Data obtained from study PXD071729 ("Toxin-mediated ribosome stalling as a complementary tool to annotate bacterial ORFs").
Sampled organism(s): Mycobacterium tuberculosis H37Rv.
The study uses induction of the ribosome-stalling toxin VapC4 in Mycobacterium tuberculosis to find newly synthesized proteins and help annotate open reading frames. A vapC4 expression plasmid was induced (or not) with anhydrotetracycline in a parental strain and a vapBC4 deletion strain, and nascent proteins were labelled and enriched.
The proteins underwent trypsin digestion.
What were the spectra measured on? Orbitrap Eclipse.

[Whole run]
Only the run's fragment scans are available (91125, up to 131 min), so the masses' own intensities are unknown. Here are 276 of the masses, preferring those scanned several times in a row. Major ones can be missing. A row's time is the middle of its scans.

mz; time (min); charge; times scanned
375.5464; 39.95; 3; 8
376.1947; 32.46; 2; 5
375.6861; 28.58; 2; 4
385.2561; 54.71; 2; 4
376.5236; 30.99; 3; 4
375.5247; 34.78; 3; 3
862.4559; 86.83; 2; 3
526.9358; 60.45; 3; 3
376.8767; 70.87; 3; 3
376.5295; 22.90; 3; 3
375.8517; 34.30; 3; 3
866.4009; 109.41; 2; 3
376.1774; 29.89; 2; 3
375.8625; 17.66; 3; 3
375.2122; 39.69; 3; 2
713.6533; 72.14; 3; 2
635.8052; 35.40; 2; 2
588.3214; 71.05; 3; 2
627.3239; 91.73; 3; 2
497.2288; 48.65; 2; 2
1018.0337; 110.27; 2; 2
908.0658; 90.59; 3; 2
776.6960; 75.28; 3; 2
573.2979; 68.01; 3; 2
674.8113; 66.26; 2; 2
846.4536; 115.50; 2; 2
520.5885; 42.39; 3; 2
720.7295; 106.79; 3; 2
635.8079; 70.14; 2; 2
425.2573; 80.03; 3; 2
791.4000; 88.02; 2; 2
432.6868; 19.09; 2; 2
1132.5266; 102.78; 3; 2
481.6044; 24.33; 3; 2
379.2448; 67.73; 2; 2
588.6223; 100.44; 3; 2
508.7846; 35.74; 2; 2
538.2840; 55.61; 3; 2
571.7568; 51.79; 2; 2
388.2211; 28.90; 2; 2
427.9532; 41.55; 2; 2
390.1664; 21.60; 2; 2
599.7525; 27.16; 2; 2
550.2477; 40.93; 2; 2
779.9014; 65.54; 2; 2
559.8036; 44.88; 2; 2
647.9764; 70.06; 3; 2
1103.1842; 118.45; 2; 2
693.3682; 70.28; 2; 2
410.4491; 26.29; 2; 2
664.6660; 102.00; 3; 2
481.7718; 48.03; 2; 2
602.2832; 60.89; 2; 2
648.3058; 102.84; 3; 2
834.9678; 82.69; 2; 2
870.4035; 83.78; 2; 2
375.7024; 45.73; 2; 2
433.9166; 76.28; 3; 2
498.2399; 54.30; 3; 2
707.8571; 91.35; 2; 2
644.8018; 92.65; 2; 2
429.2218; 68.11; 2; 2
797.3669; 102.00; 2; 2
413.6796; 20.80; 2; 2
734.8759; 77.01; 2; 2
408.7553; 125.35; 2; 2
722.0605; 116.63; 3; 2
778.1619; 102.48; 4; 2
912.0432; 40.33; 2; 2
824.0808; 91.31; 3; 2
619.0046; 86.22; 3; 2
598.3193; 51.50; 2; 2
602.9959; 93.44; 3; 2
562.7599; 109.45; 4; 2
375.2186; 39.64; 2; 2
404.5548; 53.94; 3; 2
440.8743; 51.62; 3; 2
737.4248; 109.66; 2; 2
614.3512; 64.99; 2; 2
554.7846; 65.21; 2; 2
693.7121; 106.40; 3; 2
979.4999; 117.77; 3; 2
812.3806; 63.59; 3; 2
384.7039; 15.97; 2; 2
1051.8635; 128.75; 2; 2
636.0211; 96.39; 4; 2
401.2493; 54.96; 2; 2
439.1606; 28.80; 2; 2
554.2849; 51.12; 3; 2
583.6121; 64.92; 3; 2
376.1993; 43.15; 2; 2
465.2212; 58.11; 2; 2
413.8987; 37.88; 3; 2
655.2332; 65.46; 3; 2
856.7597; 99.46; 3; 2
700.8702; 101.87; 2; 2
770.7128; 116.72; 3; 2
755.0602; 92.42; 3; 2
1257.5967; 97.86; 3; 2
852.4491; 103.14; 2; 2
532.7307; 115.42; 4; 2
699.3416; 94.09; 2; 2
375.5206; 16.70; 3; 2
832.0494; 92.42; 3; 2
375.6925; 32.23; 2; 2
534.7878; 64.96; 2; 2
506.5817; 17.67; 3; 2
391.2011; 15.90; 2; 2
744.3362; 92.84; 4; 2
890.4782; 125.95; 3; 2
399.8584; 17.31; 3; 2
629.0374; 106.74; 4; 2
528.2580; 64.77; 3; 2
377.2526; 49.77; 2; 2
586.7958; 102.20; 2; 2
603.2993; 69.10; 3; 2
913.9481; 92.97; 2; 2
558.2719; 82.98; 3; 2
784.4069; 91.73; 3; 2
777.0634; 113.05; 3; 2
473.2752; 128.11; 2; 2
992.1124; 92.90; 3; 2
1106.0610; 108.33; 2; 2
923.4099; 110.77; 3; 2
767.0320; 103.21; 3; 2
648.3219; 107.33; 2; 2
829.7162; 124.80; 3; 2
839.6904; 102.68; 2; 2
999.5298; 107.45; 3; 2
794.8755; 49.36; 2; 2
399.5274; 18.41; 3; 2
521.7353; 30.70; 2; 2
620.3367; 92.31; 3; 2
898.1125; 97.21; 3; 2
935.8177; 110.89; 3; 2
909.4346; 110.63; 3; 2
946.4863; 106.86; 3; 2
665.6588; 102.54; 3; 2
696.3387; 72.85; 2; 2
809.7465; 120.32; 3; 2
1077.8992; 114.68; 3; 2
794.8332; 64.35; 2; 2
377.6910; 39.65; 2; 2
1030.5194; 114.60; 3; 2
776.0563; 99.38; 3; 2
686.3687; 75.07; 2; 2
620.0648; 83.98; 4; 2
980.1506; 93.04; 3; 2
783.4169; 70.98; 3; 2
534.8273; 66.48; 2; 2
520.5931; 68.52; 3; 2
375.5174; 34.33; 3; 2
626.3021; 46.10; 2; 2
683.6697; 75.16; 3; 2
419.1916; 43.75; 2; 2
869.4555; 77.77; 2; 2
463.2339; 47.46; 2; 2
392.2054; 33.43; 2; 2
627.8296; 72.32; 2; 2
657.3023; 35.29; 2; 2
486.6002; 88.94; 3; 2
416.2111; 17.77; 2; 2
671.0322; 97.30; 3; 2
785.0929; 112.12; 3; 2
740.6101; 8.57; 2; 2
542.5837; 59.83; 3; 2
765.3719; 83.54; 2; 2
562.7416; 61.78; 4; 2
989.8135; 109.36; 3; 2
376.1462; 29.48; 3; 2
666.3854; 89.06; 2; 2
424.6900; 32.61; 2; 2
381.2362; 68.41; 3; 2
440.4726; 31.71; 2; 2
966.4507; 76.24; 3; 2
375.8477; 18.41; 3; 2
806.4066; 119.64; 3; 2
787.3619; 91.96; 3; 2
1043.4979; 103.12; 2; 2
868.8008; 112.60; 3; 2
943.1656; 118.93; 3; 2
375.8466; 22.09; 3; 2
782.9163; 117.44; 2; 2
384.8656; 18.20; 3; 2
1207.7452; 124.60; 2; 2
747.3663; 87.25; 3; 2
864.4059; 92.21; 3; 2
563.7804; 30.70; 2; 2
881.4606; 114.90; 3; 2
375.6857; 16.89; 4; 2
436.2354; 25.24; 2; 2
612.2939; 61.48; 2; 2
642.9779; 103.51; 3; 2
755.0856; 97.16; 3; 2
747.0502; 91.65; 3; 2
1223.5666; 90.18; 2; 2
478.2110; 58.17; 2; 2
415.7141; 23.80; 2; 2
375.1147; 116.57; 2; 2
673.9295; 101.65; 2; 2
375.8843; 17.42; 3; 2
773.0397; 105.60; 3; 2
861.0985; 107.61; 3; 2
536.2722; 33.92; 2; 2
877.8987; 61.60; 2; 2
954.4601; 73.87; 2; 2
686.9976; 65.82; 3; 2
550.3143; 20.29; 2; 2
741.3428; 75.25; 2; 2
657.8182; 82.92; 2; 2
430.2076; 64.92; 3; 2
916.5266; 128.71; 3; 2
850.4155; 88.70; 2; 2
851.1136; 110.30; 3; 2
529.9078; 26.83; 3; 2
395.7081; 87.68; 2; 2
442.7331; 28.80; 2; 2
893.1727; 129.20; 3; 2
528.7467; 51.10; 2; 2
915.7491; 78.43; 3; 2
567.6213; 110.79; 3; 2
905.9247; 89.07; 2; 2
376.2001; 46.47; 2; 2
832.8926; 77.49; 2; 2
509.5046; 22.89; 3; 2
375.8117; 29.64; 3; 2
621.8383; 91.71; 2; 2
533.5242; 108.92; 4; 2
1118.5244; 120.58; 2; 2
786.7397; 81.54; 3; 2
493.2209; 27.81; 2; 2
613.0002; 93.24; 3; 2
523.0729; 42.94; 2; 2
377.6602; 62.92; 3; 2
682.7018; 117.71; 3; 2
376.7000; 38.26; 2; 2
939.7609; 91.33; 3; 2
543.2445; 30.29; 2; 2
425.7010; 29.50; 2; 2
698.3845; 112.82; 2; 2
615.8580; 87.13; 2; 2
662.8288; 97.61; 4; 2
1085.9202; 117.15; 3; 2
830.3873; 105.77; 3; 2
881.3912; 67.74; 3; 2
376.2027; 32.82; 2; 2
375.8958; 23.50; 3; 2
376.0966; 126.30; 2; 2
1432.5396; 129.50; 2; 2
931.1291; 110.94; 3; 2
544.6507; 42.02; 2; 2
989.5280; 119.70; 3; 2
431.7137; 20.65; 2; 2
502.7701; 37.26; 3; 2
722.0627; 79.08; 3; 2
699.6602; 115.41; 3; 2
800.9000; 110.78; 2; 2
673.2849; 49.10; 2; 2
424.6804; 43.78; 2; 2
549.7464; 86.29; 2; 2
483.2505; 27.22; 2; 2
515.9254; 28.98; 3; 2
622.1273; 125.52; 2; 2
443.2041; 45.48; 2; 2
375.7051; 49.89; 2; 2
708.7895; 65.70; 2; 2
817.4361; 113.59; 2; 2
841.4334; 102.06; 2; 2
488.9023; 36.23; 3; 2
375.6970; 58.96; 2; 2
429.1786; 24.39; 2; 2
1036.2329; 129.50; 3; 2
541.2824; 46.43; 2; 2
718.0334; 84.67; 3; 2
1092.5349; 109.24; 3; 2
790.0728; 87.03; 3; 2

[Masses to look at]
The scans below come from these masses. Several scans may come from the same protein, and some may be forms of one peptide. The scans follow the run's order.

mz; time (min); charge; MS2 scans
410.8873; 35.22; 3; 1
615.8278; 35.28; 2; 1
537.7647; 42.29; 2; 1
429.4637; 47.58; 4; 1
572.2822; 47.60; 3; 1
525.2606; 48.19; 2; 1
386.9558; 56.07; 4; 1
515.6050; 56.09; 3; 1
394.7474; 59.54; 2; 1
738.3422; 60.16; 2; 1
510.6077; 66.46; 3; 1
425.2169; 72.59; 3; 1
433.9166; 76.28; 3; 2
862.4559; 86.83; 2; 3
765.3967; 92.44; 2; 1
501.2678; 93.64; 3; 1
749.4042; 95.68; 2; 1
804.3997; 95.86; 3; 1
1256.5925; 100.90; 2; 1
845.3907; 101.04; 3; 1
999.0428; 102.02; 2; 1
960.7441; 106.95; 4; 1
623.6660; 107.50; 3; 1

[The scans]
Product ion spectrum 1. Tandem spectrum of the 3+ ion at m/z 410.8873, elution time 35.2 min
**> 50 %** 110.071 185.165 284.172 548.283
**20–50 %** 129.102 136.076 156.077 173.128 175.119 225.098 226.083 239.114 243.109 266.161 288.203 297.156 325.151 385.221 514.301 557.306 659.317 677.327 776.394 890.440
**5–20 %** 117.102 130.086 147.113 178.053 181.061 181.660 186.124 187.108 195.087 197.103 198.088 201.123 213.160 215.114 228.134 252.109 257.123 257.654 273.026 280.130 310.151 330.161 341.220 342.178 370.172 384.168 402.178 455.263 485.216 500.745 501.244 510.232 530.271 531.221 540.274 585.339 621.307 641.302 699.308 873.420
Peak identities:
110.071: imm H
185.165: a(2)
284.172: y(2)
548.283: y(4)
677.327: y(5)
266.161: y(2)-H2O
385.221: y(3)
239.114: int(TH)
243.109: int(QN)
136.076: imm Y
659.317: y(5)-H2O
129.102: y(1)-H2O
890.440: y(7)
776.394: y(6)
342.178: int(VQN)
501.244: y(8)-NH3++
213.160: b(2)
455.263: b(4)
228.134: int(VQ)
341.220: b(3)
147.113: y(1)
402.178: int(YTH)
531.221: int(EYTH)
530.271: y(4)-H2O
500.745: y(8)-H2O++
330.161: y(5)-H2O++
130.086: y(1)-NH3
873.420: y(7)-NH3
384.168: int(YTH-H2O)
215.114: int(QN-CO)
Suggested sequence: LVQNVEYTHK - 99%
Source protein: Elongation factor G (fusA, P9WNM7)

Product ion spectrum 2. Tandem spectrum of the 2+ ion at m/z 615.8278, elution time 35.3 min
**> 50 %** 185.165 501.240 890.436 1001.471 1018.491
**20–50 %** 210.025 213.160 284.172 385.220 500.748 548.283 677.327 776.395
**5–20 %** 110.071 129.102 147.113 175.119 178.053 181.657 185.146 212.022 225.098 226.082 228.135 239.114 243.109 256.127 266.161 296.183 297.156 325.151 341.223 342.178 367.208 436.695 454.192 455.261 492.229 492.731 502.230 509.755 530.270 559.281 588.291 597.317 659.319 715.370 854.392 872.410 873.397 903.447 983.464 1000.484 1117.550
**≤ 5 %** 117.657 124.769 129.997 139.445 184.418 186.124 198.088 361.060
The same neutral mass as scan 1, in a different charge state and at about the same time. The peaks in common include that scan's b(4), y(1), y(2), y(3), y(4), y(5), y(6) and y(7).
Peak identities:
185.165: a(2)
890.436: y(7)
1018.491: y(8)
501.240: y(8)-NH3++
1001.471: y(8)-NH3
677.327: y(5)
500.748: y(8)-H2O++
776.395: y(6)
385.220: y(3)
548.283: y(4)
213.160: b(2)
284.172: y(2)
266.161: y(2)-H2O
659.319: y(5)-H2O
1000.484: y(8)-H2O
110.071: imm H
341.223: b(3)
243.109: int(QN)
530.270: y(4)-H2O
342.178: int(VQN)
239.114: int(TH)
509.755: y(8)++
147.113: y(1)
129.102: y(1)-H2O
228.135: int(VQ)
367.208: y(3)-H2O
455.261: b(4)
559.281: y(9)++
Suggested sequence: LVQNVEYTHK - 99%
Source protein: Elongation factor G (fusA, P9WNM7)

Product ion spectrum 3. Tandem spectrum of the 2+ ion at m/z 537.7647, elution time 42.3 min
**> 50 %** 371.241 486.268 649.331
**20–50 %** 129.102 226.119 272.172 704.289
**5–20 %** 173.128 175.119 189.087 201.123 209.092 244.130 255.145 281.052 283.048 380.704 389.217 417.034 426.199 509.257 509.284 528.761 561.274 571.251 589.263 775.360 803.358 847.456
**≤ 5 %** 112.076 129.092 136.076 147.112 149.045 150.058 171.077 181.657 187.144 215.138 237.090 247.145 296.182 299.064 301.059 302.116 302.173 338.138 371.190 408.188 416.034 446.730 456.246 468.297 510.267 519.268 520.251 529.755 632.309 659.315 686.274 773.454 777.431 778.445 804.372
Peak identities:
649.331: y(5)
371.241: y(3)
486.268: y(4)
272.172: y(2)
704.289: b(6)
255.145: y(2)-NH3
175.119: y(1)
389.217: y(6)++
589.263: b(5)
571.251: b(5)-H2O
244.130: int(DK)
528.761: parent-H2O++
426.199: b(4)
803.358: b(7)
775.360: a(7)
380.704: y(6)-NH3++
408.188: b(4)-H2O
446.730: y(7)++
777.431: y(6)
136.076: imm Y
686.274: b(6)-H2O
632.309: y(5)-NH3
Suggested sequence: [Gln->pyro-Glu]-QADKYDVPR - 99%
Source protein: Elongation factor G (fusA, P9WNM7)

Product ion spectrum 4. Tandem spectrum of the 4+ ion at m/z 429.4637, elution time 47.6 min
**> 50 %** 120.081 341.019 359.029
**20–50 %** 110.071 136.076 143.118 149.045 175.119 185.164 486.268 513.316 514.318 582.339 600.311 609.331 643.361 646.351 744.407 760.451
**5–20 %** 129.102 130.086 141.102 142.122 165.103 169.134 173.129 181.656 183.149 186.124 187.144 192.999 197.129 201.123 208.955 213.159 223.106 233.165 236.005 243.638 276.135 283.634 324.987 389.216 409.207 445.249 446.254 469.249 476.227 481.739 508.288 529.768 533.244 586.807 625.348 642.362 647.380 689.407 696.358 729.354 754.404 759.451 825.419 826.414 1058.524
Peak identities:
120.081: imm F
486.268: y(4)
175.119: y(1)
600.311: y(5)
110.071: imm H
1058.524: y(9)
243.638: y(4)++
233.165: a(2)
729.354: y(6)
389.216: b(3)
529.768: y(9)++
Suggested sequence: LFQMHSNKENPVDR - 90%
Source protein: Elongation factor G (fusA, P9WNM7)

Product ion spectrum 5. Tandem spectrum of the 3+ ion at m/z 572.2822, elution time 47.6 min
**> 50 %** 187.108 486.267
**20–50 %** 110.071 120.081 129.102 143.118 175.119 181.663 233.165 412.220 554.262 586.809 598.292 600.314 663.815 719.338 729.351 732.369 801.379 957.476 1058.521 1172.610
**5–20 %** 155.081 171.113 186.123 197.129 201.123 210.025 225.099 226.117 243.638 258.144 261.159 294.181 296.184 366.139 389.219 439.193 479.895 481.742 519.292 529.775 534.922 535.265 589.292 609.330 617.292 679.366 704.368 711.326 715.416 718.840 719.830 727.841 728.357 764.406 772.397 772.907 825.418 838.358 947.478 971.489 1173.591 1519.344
Same neutral mass as scan 4, at another charge and at about the same time. The peaks in common include scan 4's b(3), y(1), y(4), y(4)++, y(5), y(6) and y(9).
Peak identities:
486.267: y(4)
233.165: a(2)
175.119: y(1)
598.292: y(10)++
120.081: imm F
719.338: y(12)-NH3++
801.379: y(13)++
1058.521: y(9)
600.314: y(5)
729.351: y(6)
110.071: imm H
663.815: b(11)++
589.292: y(10)-H2O++
718.840: y(12)-H2O++
389.219: b(3)
727.841: y(12)++
261.159: b(2)
971.489: y(8)
243.638: y(4)++
225.099: int(HS)
197.129: int(PV)
Suggested sequence: LFQMHSNKENPVDR - 99%
Source protein: Elongation factor G (fusA, P9WNM7)
Likely also present: THEAPPVPGAPA (2+, m/z 572.29): y(2) 187.108, y(3) 258.144, y(5) 412.220, b(4) 439.193, b(7) 732.369, b(10) 957.476

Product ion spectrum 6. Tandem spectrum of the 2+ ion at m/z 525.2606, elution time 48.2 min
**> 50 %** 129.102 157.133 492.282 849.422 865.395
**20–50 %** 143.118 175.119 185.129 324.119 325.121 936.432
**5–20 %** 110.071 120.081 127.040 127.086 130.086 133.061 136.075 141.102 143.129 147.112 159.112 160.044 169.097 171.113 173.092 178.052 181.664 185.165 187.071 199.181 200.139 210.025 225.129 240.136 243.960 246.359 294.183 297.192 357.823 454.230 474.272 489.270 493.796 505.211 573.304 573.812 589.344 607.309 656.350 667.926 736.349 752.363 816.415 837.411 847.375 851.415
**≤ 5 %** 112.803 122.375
Peak identities:
492.282: y(4)
157.133: a(2)
865.395: y(7)
129.102: y(1)-H2O
936.432: y(8)
185.129: b(2)
294.183: y(2)
736.349: y(6)
474.272: y(4)-H2O
120.081: imm F
607.309: y(5)
147.112: y(1)
130.086: y(1)-NH3
Suggested sequence: LAEEDPTFK - 99%
Source protein: Elongation factor G (fusA, P9WNM7)

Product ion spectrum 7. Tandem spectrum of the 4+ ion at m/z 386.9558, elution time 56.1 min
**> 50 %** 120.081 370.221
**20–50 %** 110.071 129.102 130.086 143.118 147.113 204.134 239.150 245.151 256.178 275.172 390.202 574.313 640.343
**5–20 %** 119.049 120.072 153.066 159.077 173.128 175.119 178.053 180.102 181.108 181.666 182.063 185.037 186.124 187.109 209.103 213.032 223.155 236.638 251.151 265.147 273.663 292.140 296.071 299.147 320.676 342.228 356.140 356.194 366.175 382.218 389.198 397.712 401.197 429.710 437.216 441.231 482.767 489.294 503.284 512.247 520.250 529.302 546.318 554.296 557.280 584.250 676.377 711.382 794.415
Peak identities:
120.081: b(2)-NH3++
370.221: b(3)
574.313: b(5)
239.150: b(2)-NH3
129.102: y(1)-H2O
275.172: y(3)
110.071: imm H
640.343: y(6)
147.113: y(1)
390.202: y(4)
256.178: b(2)
204.134: y(2)
130.086: y(1)-NH3
320.676: y(6)++
546.318: a(5)
503.284: y(5)
711.382: y(7)
356.194: y(7)++
397.712: y(8)-CH4SO++
557.280: b(5)-NH3
429.710: y(8)++
251.151: int(HI)
209.103: int(AH)
366.175: int(HID)
342.228: a(3)
794.415: y(8)-CH4SO
187.109: y(2)-NH3
437.216: int(AHID)
356.140: int(M[Oxidation]AH)
223.155: int(HI-CO)
186.124: y(2)-H2O
181.108: int(AH-CO)
Suggested sequence: VRNFGIM[Oxidation]AHIDAGK - 99%
Source protein: Elongation factor G (fusA, P9WNM7)

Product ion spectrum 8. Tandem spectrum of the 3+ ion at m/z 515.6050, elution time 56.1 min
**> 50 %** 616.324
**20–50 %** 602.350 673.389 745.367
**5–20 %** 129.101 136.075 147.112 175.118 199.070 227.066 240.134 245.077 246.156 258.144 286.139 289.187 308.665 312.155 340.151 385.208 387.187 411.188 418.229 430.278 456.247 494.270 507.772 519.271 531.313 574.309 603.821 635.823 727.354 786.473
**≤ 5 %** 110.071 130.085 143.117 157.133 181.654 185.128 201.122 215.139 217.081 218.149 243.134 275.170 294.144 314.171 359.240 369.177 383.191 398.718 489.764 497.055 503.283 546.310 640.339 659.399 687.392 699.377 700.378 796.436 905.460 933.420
The same neutral mass as scan 7, at another charge and at about the same time. Recurring here: that scan's b(5), y(1), y(3), y(5) and y(6).
Peak identities:
258.144: y(3)-NH3
635.823: b(11)++
574.309: b(5)
129.101: y(1)-H2O
147.112: y(1)
494.270: parent-CH4SO+++
312.155: y(6)-NH3++
687.392: b(6)
110.071: imm H
275.170: y(3)
659.399: a(6)
640.339: y(6)
130.085: y(1)-NH3
905.460: b(8)
546.310: a(5)
503.283: y(5)
Suggested sequence: VRNFGIM[Oxidation]AHIDAGK - 90%
Source protein: Elongation factor G (fusA, P9WNM7)
Likely also present: EDLAAIEAAK (2+, m/z 515.77): y(2) 218.149, b(2) 245.077, y(3) 289.187, y(4) 418.229, y(5) 531.313, y(6) 602.350, y(7) 673.389, y(8) 786.473

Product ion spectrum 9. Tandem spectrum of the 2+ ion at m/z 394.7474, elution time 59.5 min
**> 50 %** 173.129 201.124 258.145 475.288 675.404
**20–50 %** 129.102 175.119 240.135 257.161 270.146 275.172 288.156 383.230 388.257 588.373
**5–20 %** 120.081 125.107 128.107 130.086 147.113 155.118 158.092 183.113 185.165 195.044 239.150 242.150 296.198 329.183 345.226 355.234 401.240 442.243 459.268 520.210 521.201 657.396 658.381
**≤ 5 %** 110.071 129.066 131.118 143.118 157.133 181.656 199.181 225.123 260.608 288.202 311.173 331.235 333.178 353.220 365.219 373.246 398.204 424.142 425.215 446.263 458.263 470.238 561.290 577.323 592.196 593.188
Peak identities:
173.129: a(2)
675.404: y(6)
258.145: y(2)-NH3
201.124: b(2)
475.288: y(4)
275.172: y(2)
257.161: y(2)-H2O
588.373: y(5)
288.156: int(SLS)
270.146: int(SLS-H2O)
388.257: y(3)
129.102: y(1)-H2O
383.230: b(4)-H2O
242.150: int(IQ)
296.198: b(3)-H2O
147.113: y(1)
329.183: int(SIQ)
130.086: y(1)-NH3
183.113: b(2)-H2O
657.396: y(6)-H2O
401.240: b(4)
658.381: y(6)-NH3
458.263: y(4)-NH3
373.246: a(4)
311.173: int(SIQ-H2O)
Suggested sequence: LSLSIQK - 99%
Source protein: Elongation factor G (fusA, P9WNM7)

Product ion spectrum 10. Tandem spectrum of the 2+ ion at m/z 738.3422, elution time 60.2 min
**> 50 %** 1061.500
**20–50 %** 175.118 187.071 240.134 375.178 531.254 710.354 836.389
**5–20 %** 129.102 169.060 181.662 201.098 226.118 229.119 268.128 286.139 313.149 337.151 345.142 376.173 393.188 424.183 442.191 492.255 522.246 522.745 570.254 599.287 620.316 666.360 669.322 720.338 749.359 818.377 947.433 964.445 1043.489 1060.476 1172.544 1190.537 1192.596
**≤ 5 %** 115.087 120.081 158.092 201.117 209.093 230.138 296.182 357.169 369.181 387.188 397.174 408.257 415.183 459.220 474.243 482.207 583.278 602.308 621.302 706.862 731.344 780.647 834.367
Peak identities:
1061.500: y(8)
375.178: y(2)-H2O
836.389: y(6)
531.254: y(8)++
187.071: b(2)
175.118: y(1)
1043.489: y(8)-H2O
226.118: int(PQ)
286.139: b(3)
169.060: b(2)-H2O
1190.537: y(9)
570.254: int(PQSEQ)
964.445: y(7)
749.359: y(5)
522.745: y(8)-NH3++
620.316: y(4)
669.322: int(PQSEQV)
393.188: y(2)
268.128: b(3)-H2O
818.377: y(6)-H2O
229.119: int(VE)
492.255: y(3)
1172.544: y(9)-H2O
522.246: y(8)-H2O++
313.149: int(PQS)
442.191: int(EPQS)
345.142: int(QSE)
415.183: b(4)
602.308: y(4)-H2O
387.188: a(4)
397.174: b(4)-H2O
731.344: y(5)-H2O
158.092: y(1)-NH3
474.243: y(3)-H2O
Suggested sequence: EGVEPQSEQVW[Dioxidation]R - 90%
Source protein: Elongation factor G (fusA, P9WNM7)

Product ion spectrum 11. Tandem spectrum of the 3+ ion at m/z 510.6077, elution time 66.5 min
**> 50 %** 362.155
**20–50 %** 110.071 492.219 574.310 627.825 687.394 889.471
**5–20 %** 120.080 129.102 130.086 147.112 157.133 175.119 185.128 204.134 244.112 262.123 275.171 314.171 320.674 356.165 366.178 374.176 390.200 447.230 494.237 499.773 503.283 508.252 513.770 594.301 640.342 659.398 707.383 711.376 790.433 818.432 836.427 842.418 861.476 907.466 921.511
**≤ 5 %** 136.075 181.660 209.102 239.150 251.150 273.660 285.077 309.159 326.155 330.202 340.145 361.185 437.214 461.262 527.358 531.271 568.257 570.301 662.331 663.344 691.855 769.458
Peak identities:
889.471: b(8)
687.394: b(6)
574.310: b(5)
110.071: imm H
627.825: b(11)++
129.102: y(1)-H2O
659.398: a(6)
275.171: y(3)
640.342: y(6)
513.770: b(9)++
503.283: y(5)
818.432: b(7)
390.200: y(4)
861.476: a(8)
320.674: y(6)++
130.086: y(1)-NH3
147.112: y(1)
711.376: y(7)
120.080: b(2)-NH3++
204.134: y(2)
842.418: y(8)
366.178: int(HID)
437.214: int(AHID)
663.344: b(12)++
340.145: int(MAH)
251.150: int(HI)
691.855: b(13)++
209.102: int(AH)
239.150: b(2)-NH3
Suggested sequence: VRNFGIMAHIDAGK with an M+1 precursor - 99%
Source protein: Elongation factor G (fusA, P9WNM7)

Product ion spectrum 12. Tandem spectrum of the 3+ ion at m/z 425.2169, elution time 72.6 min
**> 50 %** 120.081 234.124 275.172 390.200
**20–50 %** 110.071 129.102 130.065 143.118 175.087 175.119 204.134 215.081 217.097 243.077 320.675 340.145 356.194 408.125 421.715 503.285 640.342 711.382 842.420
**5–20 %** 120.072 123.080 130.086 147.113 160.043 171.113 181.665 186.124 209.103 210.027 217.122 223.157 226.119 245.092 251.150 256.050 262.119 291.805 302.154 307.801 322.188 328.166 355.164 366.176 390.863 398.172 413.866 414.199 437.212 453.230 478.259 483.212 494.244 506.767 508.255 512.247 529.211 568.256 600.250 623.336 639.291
Relative to scan 8, the neutral mass is about 271.16 Da lighter. Recurring here: scan 8's y(1), y(3), y(5) and y(6).
Peak identities:
120.081: imm F
234.124: a(2)
275.172: y(3)
390.200: y(4)
143.118: int(GI-CO)
320.675: y(6)++
110.071: imm H
421.715: y(8)++
640.342: y(6)
503.285: y(5)
711.382: y(7)
129.102: y(1)-H2O
340.145: int(MAH)
842.420: y(8)
356.194: y(7)++
204.134: y(2)
130.086: y(1)-NH3
147.113: y(1)
209.103: int(AH)
506.767: y(10)++
437.212: int(AHID)
251.150: int(HI)
322.188: int(AHI)
262.119: b(2)
453.230: int(IMAH)
366.176: int(HID)
186.124: y(2)-H2O
223.157: int(HI-CO)
302.154: int(GIM)
171.113: int(GI)
478.259: y(9)++
245.092: b(2)-NH3
Suggested sequence: NFGIMAHIDAGK - 99%
Source protein: Elongation factor G (fusA, P9WNM7)

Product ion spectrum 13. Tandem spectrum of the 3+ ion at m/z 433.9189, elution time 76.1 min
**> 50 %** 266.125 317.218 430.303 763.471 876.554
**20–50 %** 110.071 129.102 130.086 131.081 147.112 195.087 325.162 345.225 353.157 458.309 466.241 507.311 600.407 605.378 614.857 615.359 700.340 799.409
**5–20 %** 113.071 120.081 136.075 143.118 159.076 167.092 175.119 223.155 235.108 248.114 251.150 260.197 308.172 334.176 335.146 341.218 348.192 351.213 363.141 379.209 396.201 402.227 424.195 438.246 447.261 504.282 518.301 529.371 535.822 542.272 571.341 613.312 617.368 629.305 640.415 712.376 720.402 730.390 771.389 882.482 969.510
Peak identities:
763.471: y(7)
317.218: y(3)
876.554: y(8)
266.125: int(AGH)
430.303: y(4)
353.157: int(SAGH)
147.112: y(1)
110.071: imm H
131.081: a(2)
700.340: b(7)
195.087: int(GH)
507.311: y(9)++
129.102: y(1)-H2O
130.086: y(1)-NH3
615.359: y(12)++ iso1
600.407: y(6)
614.857: y(12)++
159.076: b(2)
529.371: y(5)
535.822: y(10)++
571.341: y(11)++
260.197: y(2)
167.092: int(GH-CO)
223.155: int(HI-CO)
136.075: imm Y
334.176: int(YAV)
348.192: int(IYA)
251.150: int(HI)
379.209: int(AGHI)
308.172: int(GHI)
447.261: int(IYAV)
235.108: int(YA)
424.195: b(5)
341.218: int(AVIG)
396.201: a(5)
Suggested sequence: ASAGHIYAVIGLK - 99%
Source protein: Elongation factor G (fusA, P9WNM7)
Likely also present: M[Oxidation]DFLGLR (2+, m/z 434.22): y(1) 175.119, y(3) 345.225, y(4) 458.309, y(5) 605.378, y(6) 720.402

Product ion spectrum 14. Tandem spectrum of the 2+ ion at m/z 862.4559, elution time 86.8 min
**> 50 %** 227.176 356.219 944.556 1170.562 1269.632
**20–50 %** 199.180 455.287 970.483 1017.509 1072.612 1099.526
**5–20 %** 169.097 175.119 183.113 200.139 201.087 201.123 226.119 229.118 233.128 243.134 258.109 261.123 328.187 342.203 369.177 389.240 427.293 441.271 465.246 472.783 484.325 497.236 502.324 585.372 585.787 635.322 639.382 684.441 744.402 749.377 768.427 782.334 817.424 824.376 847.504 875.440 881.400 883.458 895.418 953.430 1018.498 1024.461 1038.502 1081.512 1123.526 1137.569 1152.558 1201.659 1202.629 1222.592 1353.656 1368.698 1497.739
Peak identities:
1170.562: y(10)
1269.632: y(11)
356.219: b(3)
227.176: b(2)
199.180: a(2)
1099.526: y(9)
455.287: b(4)
970.483: y(8)
1368.698: y(12)
639.382: y(5)
427.293: a(4)
342.203: int(LEV)
768.427: y(6)
243.134: int(LE)
229.118: int(EV)
502.324: y(4)
1222.592: b(11)
441.271: int(LEVV)
389.240: y(3)
201.123: int(EV-CO)
1081.512: y(9)-H2O
1497.739: y(13)
883.458: y(7)
328.187: int(EVV)
635.322: y(11)++
201.087: int(AE)
749.377: y(13)++
1152.558: y(10)-H2O
585.787: y(10)++
Suggested sequence: LLEVVAESDEHLLEK - 99%
Source protein: Elongation factor G (fusA, P9WNM7)
Likely also present: AGIQSEVYMGNLDAVR (2+, m/z 861.93): y(1) 175.119, y(7) 744.402, y(8) 875.440, y(9) 1038.502, y(10) 1137.569, y(12) 1353.656

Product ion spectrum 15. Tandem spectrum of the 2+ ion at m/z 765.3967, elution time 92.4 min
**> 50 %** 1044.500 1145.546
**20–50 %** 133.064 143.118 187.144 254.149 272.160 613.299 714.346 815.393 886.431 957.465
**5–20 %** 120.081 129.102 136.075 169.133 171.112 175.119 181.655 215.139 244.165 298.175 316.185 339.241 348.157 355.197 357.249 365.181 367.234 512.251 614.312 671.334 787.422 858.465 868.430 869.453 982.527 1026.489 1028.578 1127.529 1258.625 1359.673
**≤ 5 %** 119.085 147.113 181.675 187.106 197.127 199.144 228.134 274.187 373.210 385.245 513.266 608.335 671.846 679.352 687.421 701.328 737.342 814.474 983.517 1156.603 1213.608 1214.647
Peak identities:
1145.546: y(10)
1044.500: y(9)
272.160: b(3)
254.149: b(3)-H2O
886.431: y(7)
815.393: y(6)
957.465: y(8)
187.144: int(IT-CO)
143.118: a(2)
714.346: y(5)
613.299: y(4)
1258.625: y(11)
512.251: y(3)
367.234: b(4)-H2O
171.112: b(2)
215.139: int(IT)
1127.529: y(10)-H2O
365.181: y(2)
120.081: imm F
348.157: y(2)-NH3
1359.673: y(12)
316.185: int(TIT)
1026.489: y(9)-H2O
129.102: y(1)-H2O
357.249: a(4)
298.175: int(TIT-H2O)
244.165: a(3)
671.334: y(12)-H2O++
385.245: b(4)
373.210: int(ITSA)
197.127: int(IT-H2O)
147.113: y(1)
Suggested sequence: GITITSAATTTFW[Dioxidation]K - 90%
Source protein: Elongation factor G (fusA, P9WNM7)

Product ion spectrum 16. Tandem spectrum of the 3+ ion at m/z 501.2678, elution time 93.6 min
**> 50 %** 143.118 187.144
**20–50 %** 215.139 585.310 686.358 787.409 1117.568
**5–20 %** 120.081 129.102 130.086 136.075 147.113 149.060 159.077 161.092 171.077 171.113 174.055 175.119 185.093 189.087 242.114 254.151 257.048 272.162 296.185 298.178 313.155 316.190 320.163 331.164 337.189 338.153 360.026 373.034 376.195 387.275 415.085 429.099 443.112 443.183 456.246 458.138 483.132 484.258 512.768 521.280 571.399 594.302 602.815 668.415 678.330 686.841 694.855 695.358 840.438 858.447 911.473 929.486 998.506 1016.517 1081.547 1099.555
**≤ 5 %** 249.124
Relative to scan 15, the neutral mass is about 28.00 Da lighter. Recurring here: that scan's b(2), b(3) and y(1). Shifted by that mass: that scan's y(2) to 337.189, y(3) to 484.258, y(4) to 585.310, y(5) to 686.358, y(6) to 787.409.
Peak identities:
143.118: a(2)
686.358: y(5)
585.310: y(4)
1117.568: y(10)
787.409: y(6)
484.258: y(3)
337.189: y(2)
858.447: y(7)
120.081: imm F
171.113: b(2)
272.162: b(3)
1016.517: y(9)
1099.555: y(10)-H2O
320.163: y(2)-NH3
254.151: b(3)-H2O
929.486: y(8)
998.506: y(9)-H2O
456.246: y(8)-H2O++
147.113: y(1)
840.438: y(7)-H2O
129.102: y(1)-H2O
171.077: int(TS-H2O)
331.164: int(TSAA)
911.473: y(8)-H2O
130.086: y(1)-NH3
298.178: int(TIT-H2O)
338.153: int(FW[Trp->Kynurenin])
316.190: int(TIT)
159.077: int(SA)
189.087: int(TS)
249.124: int(TF)
Suggested sequence: GITITSAATTTFW[Trp->Kynurenin]K - 90%
Source protein: Elongation factor G (fusA, P9WNM7)

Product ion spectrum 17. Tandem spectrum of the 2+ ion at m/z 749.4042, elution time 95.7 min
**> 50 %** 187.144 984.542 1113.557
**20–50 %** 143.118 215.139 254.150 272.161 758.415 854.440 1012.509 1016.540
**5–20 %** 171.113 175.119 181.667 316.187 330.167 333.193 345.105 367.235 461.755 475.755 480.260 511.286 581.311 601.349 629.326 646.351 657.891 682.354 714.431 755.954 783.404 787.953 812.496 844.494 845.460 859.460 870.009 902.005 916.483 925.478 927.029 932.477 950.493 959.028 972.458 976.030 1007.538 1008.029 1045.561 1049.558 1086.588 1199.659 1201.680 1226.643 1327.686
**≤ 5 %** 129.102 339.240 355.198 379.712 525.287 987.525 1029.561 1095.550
Compared with scan 16, this peptide measures about 3.99 Da lighter. The peaks in common include scan 16's b(2) and b(3). Shifted by that mass: that scan's y(2) to 333.193, y(3) to 480.260, y(4) to 581.311, y(5) to 682.354, y(6) to 783.404.
Peak identities:
1113.557: y(10)
1012.509: y(9)
254.150: b(3)-H2O
272.161: b(3)
143.118: a(2)
854.440: y(7)
925.478: y(8)
783.404: y(6)
333.193: y(2)
171.113: b(2)
1226.643: y(11)
367.235: b(4)-H2O
682.354: y(5)
581.311: y(4)
480.260: y(3)
1327.686: y(12)
316.187: int(TIT)
129.102: y(1)-H2O
1095.550: y(10)-H2O
Suggested sequence: GITITSAATTTFWK - 99%
Source protein: Elongation factor G (fusA, P9WNM7)
Likely also present: PGDEKPVGVAVLGLGNVGSEVVR (3+, m/z 750.08): y(1) 175.119, y(6) 646.351, y(8) 859.460, y(9) 916.483, b(10) 950.493, b(11) 1049.558, y(11) 1086.588

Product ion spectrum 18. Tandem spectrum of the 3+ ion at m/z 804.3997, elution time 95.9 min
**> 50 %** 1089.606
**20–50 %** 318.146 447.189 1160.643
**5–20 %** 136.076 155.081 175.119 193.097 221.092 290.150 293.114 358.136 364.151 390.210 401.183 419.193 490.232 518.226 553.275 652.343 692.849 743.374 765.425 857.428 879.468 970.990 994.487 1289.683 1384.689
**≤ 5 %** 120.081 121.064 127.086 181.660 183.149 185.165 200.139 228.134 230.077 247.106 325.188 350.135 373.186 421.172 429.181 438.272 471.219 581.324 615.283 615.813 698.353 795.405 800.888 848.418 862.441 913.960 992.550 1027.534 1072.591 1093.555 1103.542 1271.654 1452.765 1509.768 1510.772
Peak identities:
879.468: y(7)
692.849: y(12)++
857.428: y(15)++
364.151: int(DFT)
175.119: y(1)
358.136: b(3)
970.990: y(17)++
743.374: y(13)++
994.487: y(8)
1384.689: y(12)
1093.555: y(9)
615.813: y(10)++
1027.534: y(18)++
913.960: y(16)++
800.888: y(14)++
862.441: y(7)-NH3
471.219: b(4)
848.418: y(15)-H2O++
120.081: imm F
698.353: b(6)
230.077: b(2)
Suggested sequence: DNQLNIIDTPGHVDFTVEVER - 99%
Source protein: Elongation factor G (fusA, P9WNM7)

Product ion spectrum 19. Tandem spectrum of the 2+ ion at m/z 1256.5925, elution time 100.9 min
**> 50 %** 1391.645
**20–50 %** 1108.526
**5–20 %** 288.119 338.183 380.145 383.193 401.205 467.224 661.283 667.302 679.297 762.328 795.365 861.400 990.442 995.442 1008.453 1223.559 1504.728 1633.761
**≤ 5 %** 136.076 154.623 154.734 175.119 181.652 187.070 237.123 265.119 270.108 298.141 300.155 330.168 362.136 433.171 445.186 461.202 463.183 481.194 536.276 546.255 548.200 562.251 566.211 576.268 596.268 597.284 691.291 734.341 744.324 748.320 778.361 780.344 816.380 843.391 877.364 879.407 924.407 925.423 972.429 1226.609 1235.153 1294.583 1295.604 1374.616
Peak identities:
1391.645: y(12)
1108.526: y(9)
338.183: y(2)
380.145: int(TYD)
1504.728: y(13)
990.442: b(9)-H2O
995.442: y(8)
795.365: y(6)
1008.453: b(9)
861.400: b(8)-H2O
1633.761: y(14)
401.205: b(4)
762.328: b(7)-H2O
288.119: int(GET)
679.297: b(6)
467.224: y(3)
383.193: b(4)-H2O
1223.559: y(10)
667.302: y(5)
661.283: b(6)-H2O
924.407: y(7)
300.155: b(3)
780.344: b(7)
597.284: int(PADLAE)
237.123: int(TY-CO)
1374.616: y(12)-NH3
362.136: int(TYD-H2O)
879.407: b(8)
175.119: y(1)
265.119: int(TY)
596.268: y(4)
481.194: int(TYDT)
136.076: imm Y
270.108: int(GET-H2O)
1294.583: y(11)
330.168: int(TVE)
187.070: int(GE)
546.255: b(5)-H2O
Suggested sequence: LGETYDTVEIPADLAEQAEEYR - 99%
Source protein: Elongation factor G (fusA, P9WNM7)

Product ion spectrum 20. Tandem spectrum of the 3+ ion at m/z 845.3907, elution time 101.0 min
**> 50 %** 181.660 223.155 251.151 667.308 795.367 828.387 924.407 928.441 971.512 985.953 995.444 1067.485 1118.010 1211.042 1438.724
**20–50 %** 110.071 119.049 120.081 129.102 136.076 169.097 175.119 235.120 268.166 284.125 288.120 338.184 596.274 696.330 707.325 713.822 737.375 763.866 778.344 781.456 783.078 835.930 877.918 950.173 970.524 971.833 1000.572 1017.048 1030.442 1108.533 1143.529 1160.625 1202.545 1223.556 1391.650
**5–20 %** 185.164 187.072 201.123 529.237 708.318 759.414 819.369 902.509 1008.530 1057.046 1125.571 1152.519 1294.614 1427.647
Compared with scan 19, this peptide measures about 21.98 Da heavier. The peaks in common include that scan's y(4), y(5), y(6), y(7), y(8), y(9), y(10) and y(12). Moved by the same mass: scan 19's b(9) to 1030.442.
Peak identities:
924.407: y(7)
995.444: y(8)
985.953: y(17)++
1067.485: y(18)++
928.441: y(16)++
795.367: y(6)
667.308: y(5)
828.387: y(14)++
1118.010: y(19)++
1211.042: y(21)++
338.184: y(2)
1143.529: b(10)
877.918: y(15)++
1030.442: b(9)
284.125: int(PAD)
1108.533: y(9)
1391.650: y(12)
136.076: imm Y
696.330: y(12)++
596.274: y(4)
1223.556: y(10)
169.097: int(PA)
175.119: y(1)
1202.545: y(21)-NH3++
778.344: y(6)-NH3
288.120: int(GET)
1294.614: y(11)
201.123: int(TV)
819.369: y(14)-H2O++
187.072: int(GE)
Suggested sequence: LGETYDTVEIPADLAEQAEEYR + a sodium ion in place of a proton (+21.982 Da) (site open) - 90%
Source protein: Elongation factor G (fusA, P9WNM7)

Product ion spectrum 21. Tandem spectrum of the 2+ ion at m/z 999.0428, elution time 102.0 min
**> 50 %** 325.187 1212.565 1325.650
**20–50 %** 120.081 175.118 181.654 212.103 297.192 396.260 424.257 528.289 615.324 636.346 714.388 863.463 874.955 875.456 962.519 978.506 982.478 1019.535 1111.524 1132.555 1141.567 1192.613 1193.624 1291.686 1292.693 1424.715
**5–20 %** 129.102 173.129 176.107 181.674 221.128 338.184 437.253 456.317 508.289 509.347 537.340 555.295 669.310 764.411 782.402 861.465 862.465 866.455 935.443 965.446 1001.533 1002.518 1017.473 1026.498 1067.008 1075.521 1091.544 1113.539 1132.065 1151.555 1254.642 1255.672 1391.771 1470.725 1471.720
Peak identities:
978.506: y(9)
1141.567: y(10)
120.081: imm F
509.347: b(5)-H2O
1471.720: y(13) iso1
764.411: b(14)-H2O++
1470.725: y(13)
1254.642: y(11)
129.102: y(1)-H2O
456.317: b(4)
Suggested sequence: KLTIASEIYPVLC[Carbamidomethyl]GSAFK - 90%
Source protein: Elongation factor G (fusA, P9WNM7)

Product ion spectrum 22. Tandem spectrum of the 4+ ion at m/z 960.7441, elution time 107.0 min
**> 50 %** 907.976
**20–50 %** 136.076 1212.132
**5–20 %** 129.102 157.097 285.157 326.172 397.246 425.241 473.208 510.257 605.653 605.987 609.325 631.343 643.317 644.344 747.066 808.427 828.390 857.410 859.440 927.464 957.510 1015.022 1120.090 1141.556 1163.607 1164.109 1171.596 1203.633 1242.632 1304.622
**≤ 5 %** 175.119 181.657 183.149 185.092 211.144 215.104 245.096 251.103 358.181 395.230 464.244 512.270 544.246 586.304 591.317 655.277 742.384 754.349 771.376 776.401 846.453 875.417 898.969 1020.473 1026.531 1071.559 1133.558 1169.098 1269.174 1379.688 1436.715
Peak identities:
907.976: y(17)++
1212.132: y(23)++
136.076: imm Y
957.510: y(18)++
1171.596: y(10)
1120.090: y(21)++
326.172: int(PLD)
1141.556: b(11)
857.410: y(7)-H2O
1015.022: y(19)++
747.066: y(21)+++
927.464: b(9)
609.325: int(PSPLDV)
510.257: int(PSPLD)
473.208: int(PM[Oxidation]LD)
425.241: int(PLDV)
643.317: int(PM[Oxidation]LDAV)
1164.109: y(22)++ iso1
605.987: y(17)+++ iso1
285.157: b(3)
859.440: y(16)++
1304.622: b(12)
157.097: b(2)
631.343: y(5)
129.102: a(2)
1203.633: y(23)-NH3++
808.427: y(23)+++
605.653: y(17)+++
828.390: b(8)
1163.607: y(22)++
1242.632: y(11)
1026.531: b(10)
1436.715: y(13)
1071.559: y(20)++
183.149: int(LP-CO)
544.246: int(PM[Oxidation]LDA)
215.104: int(VD)
185.092: int(PS)
358.181: int(PM[Oxidation]L)
245.096: int(PM[Oxidation])
898.969: y(17)-H2O++
175.119: y(1)
211.144: int(LP)
1379.688: y(12)
586.304: y(10)++
395.230: int(LPSP)
875.417: y(7)
Suggested sequence: GVQPM[Oxidation]LDAVVDYLPSPLDVPPAIGHAPAKEDEEVVR - 99%
Source protein: Elongation factor G (fusA, P9WNM7)

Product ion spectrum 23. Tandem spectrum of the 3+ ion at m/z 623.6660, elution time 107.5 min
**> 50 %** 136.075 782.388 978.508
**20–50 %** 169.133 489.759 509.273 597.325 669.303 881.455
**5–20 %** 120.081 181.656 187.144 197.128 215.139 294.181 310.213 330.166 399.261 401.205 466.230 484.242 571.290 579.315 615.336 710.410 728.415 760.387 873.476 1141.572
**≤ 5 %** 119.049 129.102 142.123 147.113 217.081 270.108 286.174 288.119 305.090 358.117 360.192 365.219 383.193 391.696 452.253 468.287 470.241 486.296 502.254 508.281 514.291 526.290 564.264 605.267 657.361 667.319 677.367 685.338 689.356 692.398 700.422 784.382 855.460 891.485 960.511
Peak identities:
978.508: y(9)
782.388: y(7)
136.075: imm Y
669.303: y(6)
489.759: y(9)++
597.325: b(6)-H2O
881.455: y(8)
509.273: y(5)
197.128: b(2)-H2O
615.336: b(6)
710.410: b(7)-H2O
1141.572: y(10)
310.213: b(3)-H2O
215.139: b(2)
873.476: b(8)-H2O
187.144: a(2)
401.205: int(IASE)
571.290: y(10)++
728.415: b(7)
330.166: int(SEI)
399.261: b(4)
294.181: y(2)
120.081: imm F
452.253: y(4)
147.113: y(1)
391.696: y(7)++
365.219: y(3)
270.108: int(ASE-H2O)
217.081: int(SE)
286.174: int(TIA)
891.485: b(8)
486.296: b(5)
360.192: int(YPV)
468.287: b(5)-H2O
288.119: int(ASE)
129.102: y(1)-H2O
470.241: int(PVLC[Carbamidomethyl])
700.422: a(7)
305.090: int(C[Carbamidomethyl]GS)
Suggested sequence: LTIASEIYPVLC[Carbamidomethyl]GSAFK - 99%
Source protein: Elongation factor G (fusA, P9WNM7)

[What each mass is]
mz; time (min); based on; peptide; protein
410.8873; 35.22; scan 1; LVQNVEYTHK; fusA
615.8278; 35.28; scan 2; LVQNVEYTHK; fusA
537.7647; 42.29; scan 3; [Gln->pyro-Glu]-QADKYDVPR; fusA
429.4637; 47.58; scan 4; LFQMHSNKENPVDR; fusA
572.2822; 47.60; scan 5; LFQMHSNKENPVDR; fusA
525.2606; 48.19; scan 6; LAEEDPTFK; fusA
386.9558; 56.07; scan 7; VRNFGIM[Oxidation]AHIDAGK; fusA
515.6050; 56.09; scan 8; VRNFGIM[Oxidation]AHIDAGK; fusA
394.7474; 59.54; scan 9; LSLSIQK; fusA
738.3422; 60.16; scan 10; EGVEPQSEQVW[Dioxidation]R; fusA
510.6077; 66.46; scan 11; VRNFGIMAHIDAGK with an M+1 precursor; fusA
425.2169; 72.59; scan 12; NFGIMAHIDAGK; fusA
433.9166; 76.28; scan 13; ASAGHIYAVIGLK; fusA
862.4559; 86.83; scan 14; LLEVVAESDEHLLEK; fusA
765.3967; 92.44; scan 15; GITITSAATTTFW[Dioxidation]K; fusA
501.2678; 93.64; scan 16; GITITSAATTTFW[Trp->Kynurenin]K; fusA
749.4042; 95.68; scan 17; GITITSAATTTFWK; fusA
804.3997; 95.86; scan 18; DNQLNIIDTPGHVDFTVEVER; fusA
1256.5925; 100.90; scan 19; LGETYDTVEIPADLAEQAEEYR; fusA
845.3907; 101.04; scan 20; LGETYDTVEIPADLAEQAEEYR with a sodium ion in place of a proton (+21.982 Da) (unlocalised); fusA
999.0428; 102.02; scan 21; KLTIASEIYPVLC[Carbamidomethyl]GSAFK; fusA
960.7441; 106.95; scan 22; GVQPM[Oxidation]LDAVVDYLPSPLDVPPAIGHAPAKEDEEVVR; fusA
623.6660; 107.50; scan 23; LTIASEIYPVLC[Carbamidomethyl]GSAFK; fusA

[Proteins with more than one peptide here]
- Scans 1, 2, 3, 4, 5, 6, 7, 8, 9, 10, 11, 12, 13, 14, 15, 16, 17, 18, 19, 20, 21, 22 and 23: 16 peptides of Elongation factor G (fusA, P9WNM7). These scans cover residues 13-26, 63-97, 113-133, 195-216, 219-233, 251-268, 271-306, 360-386, 428-443 and 494-503 of its 701 residues.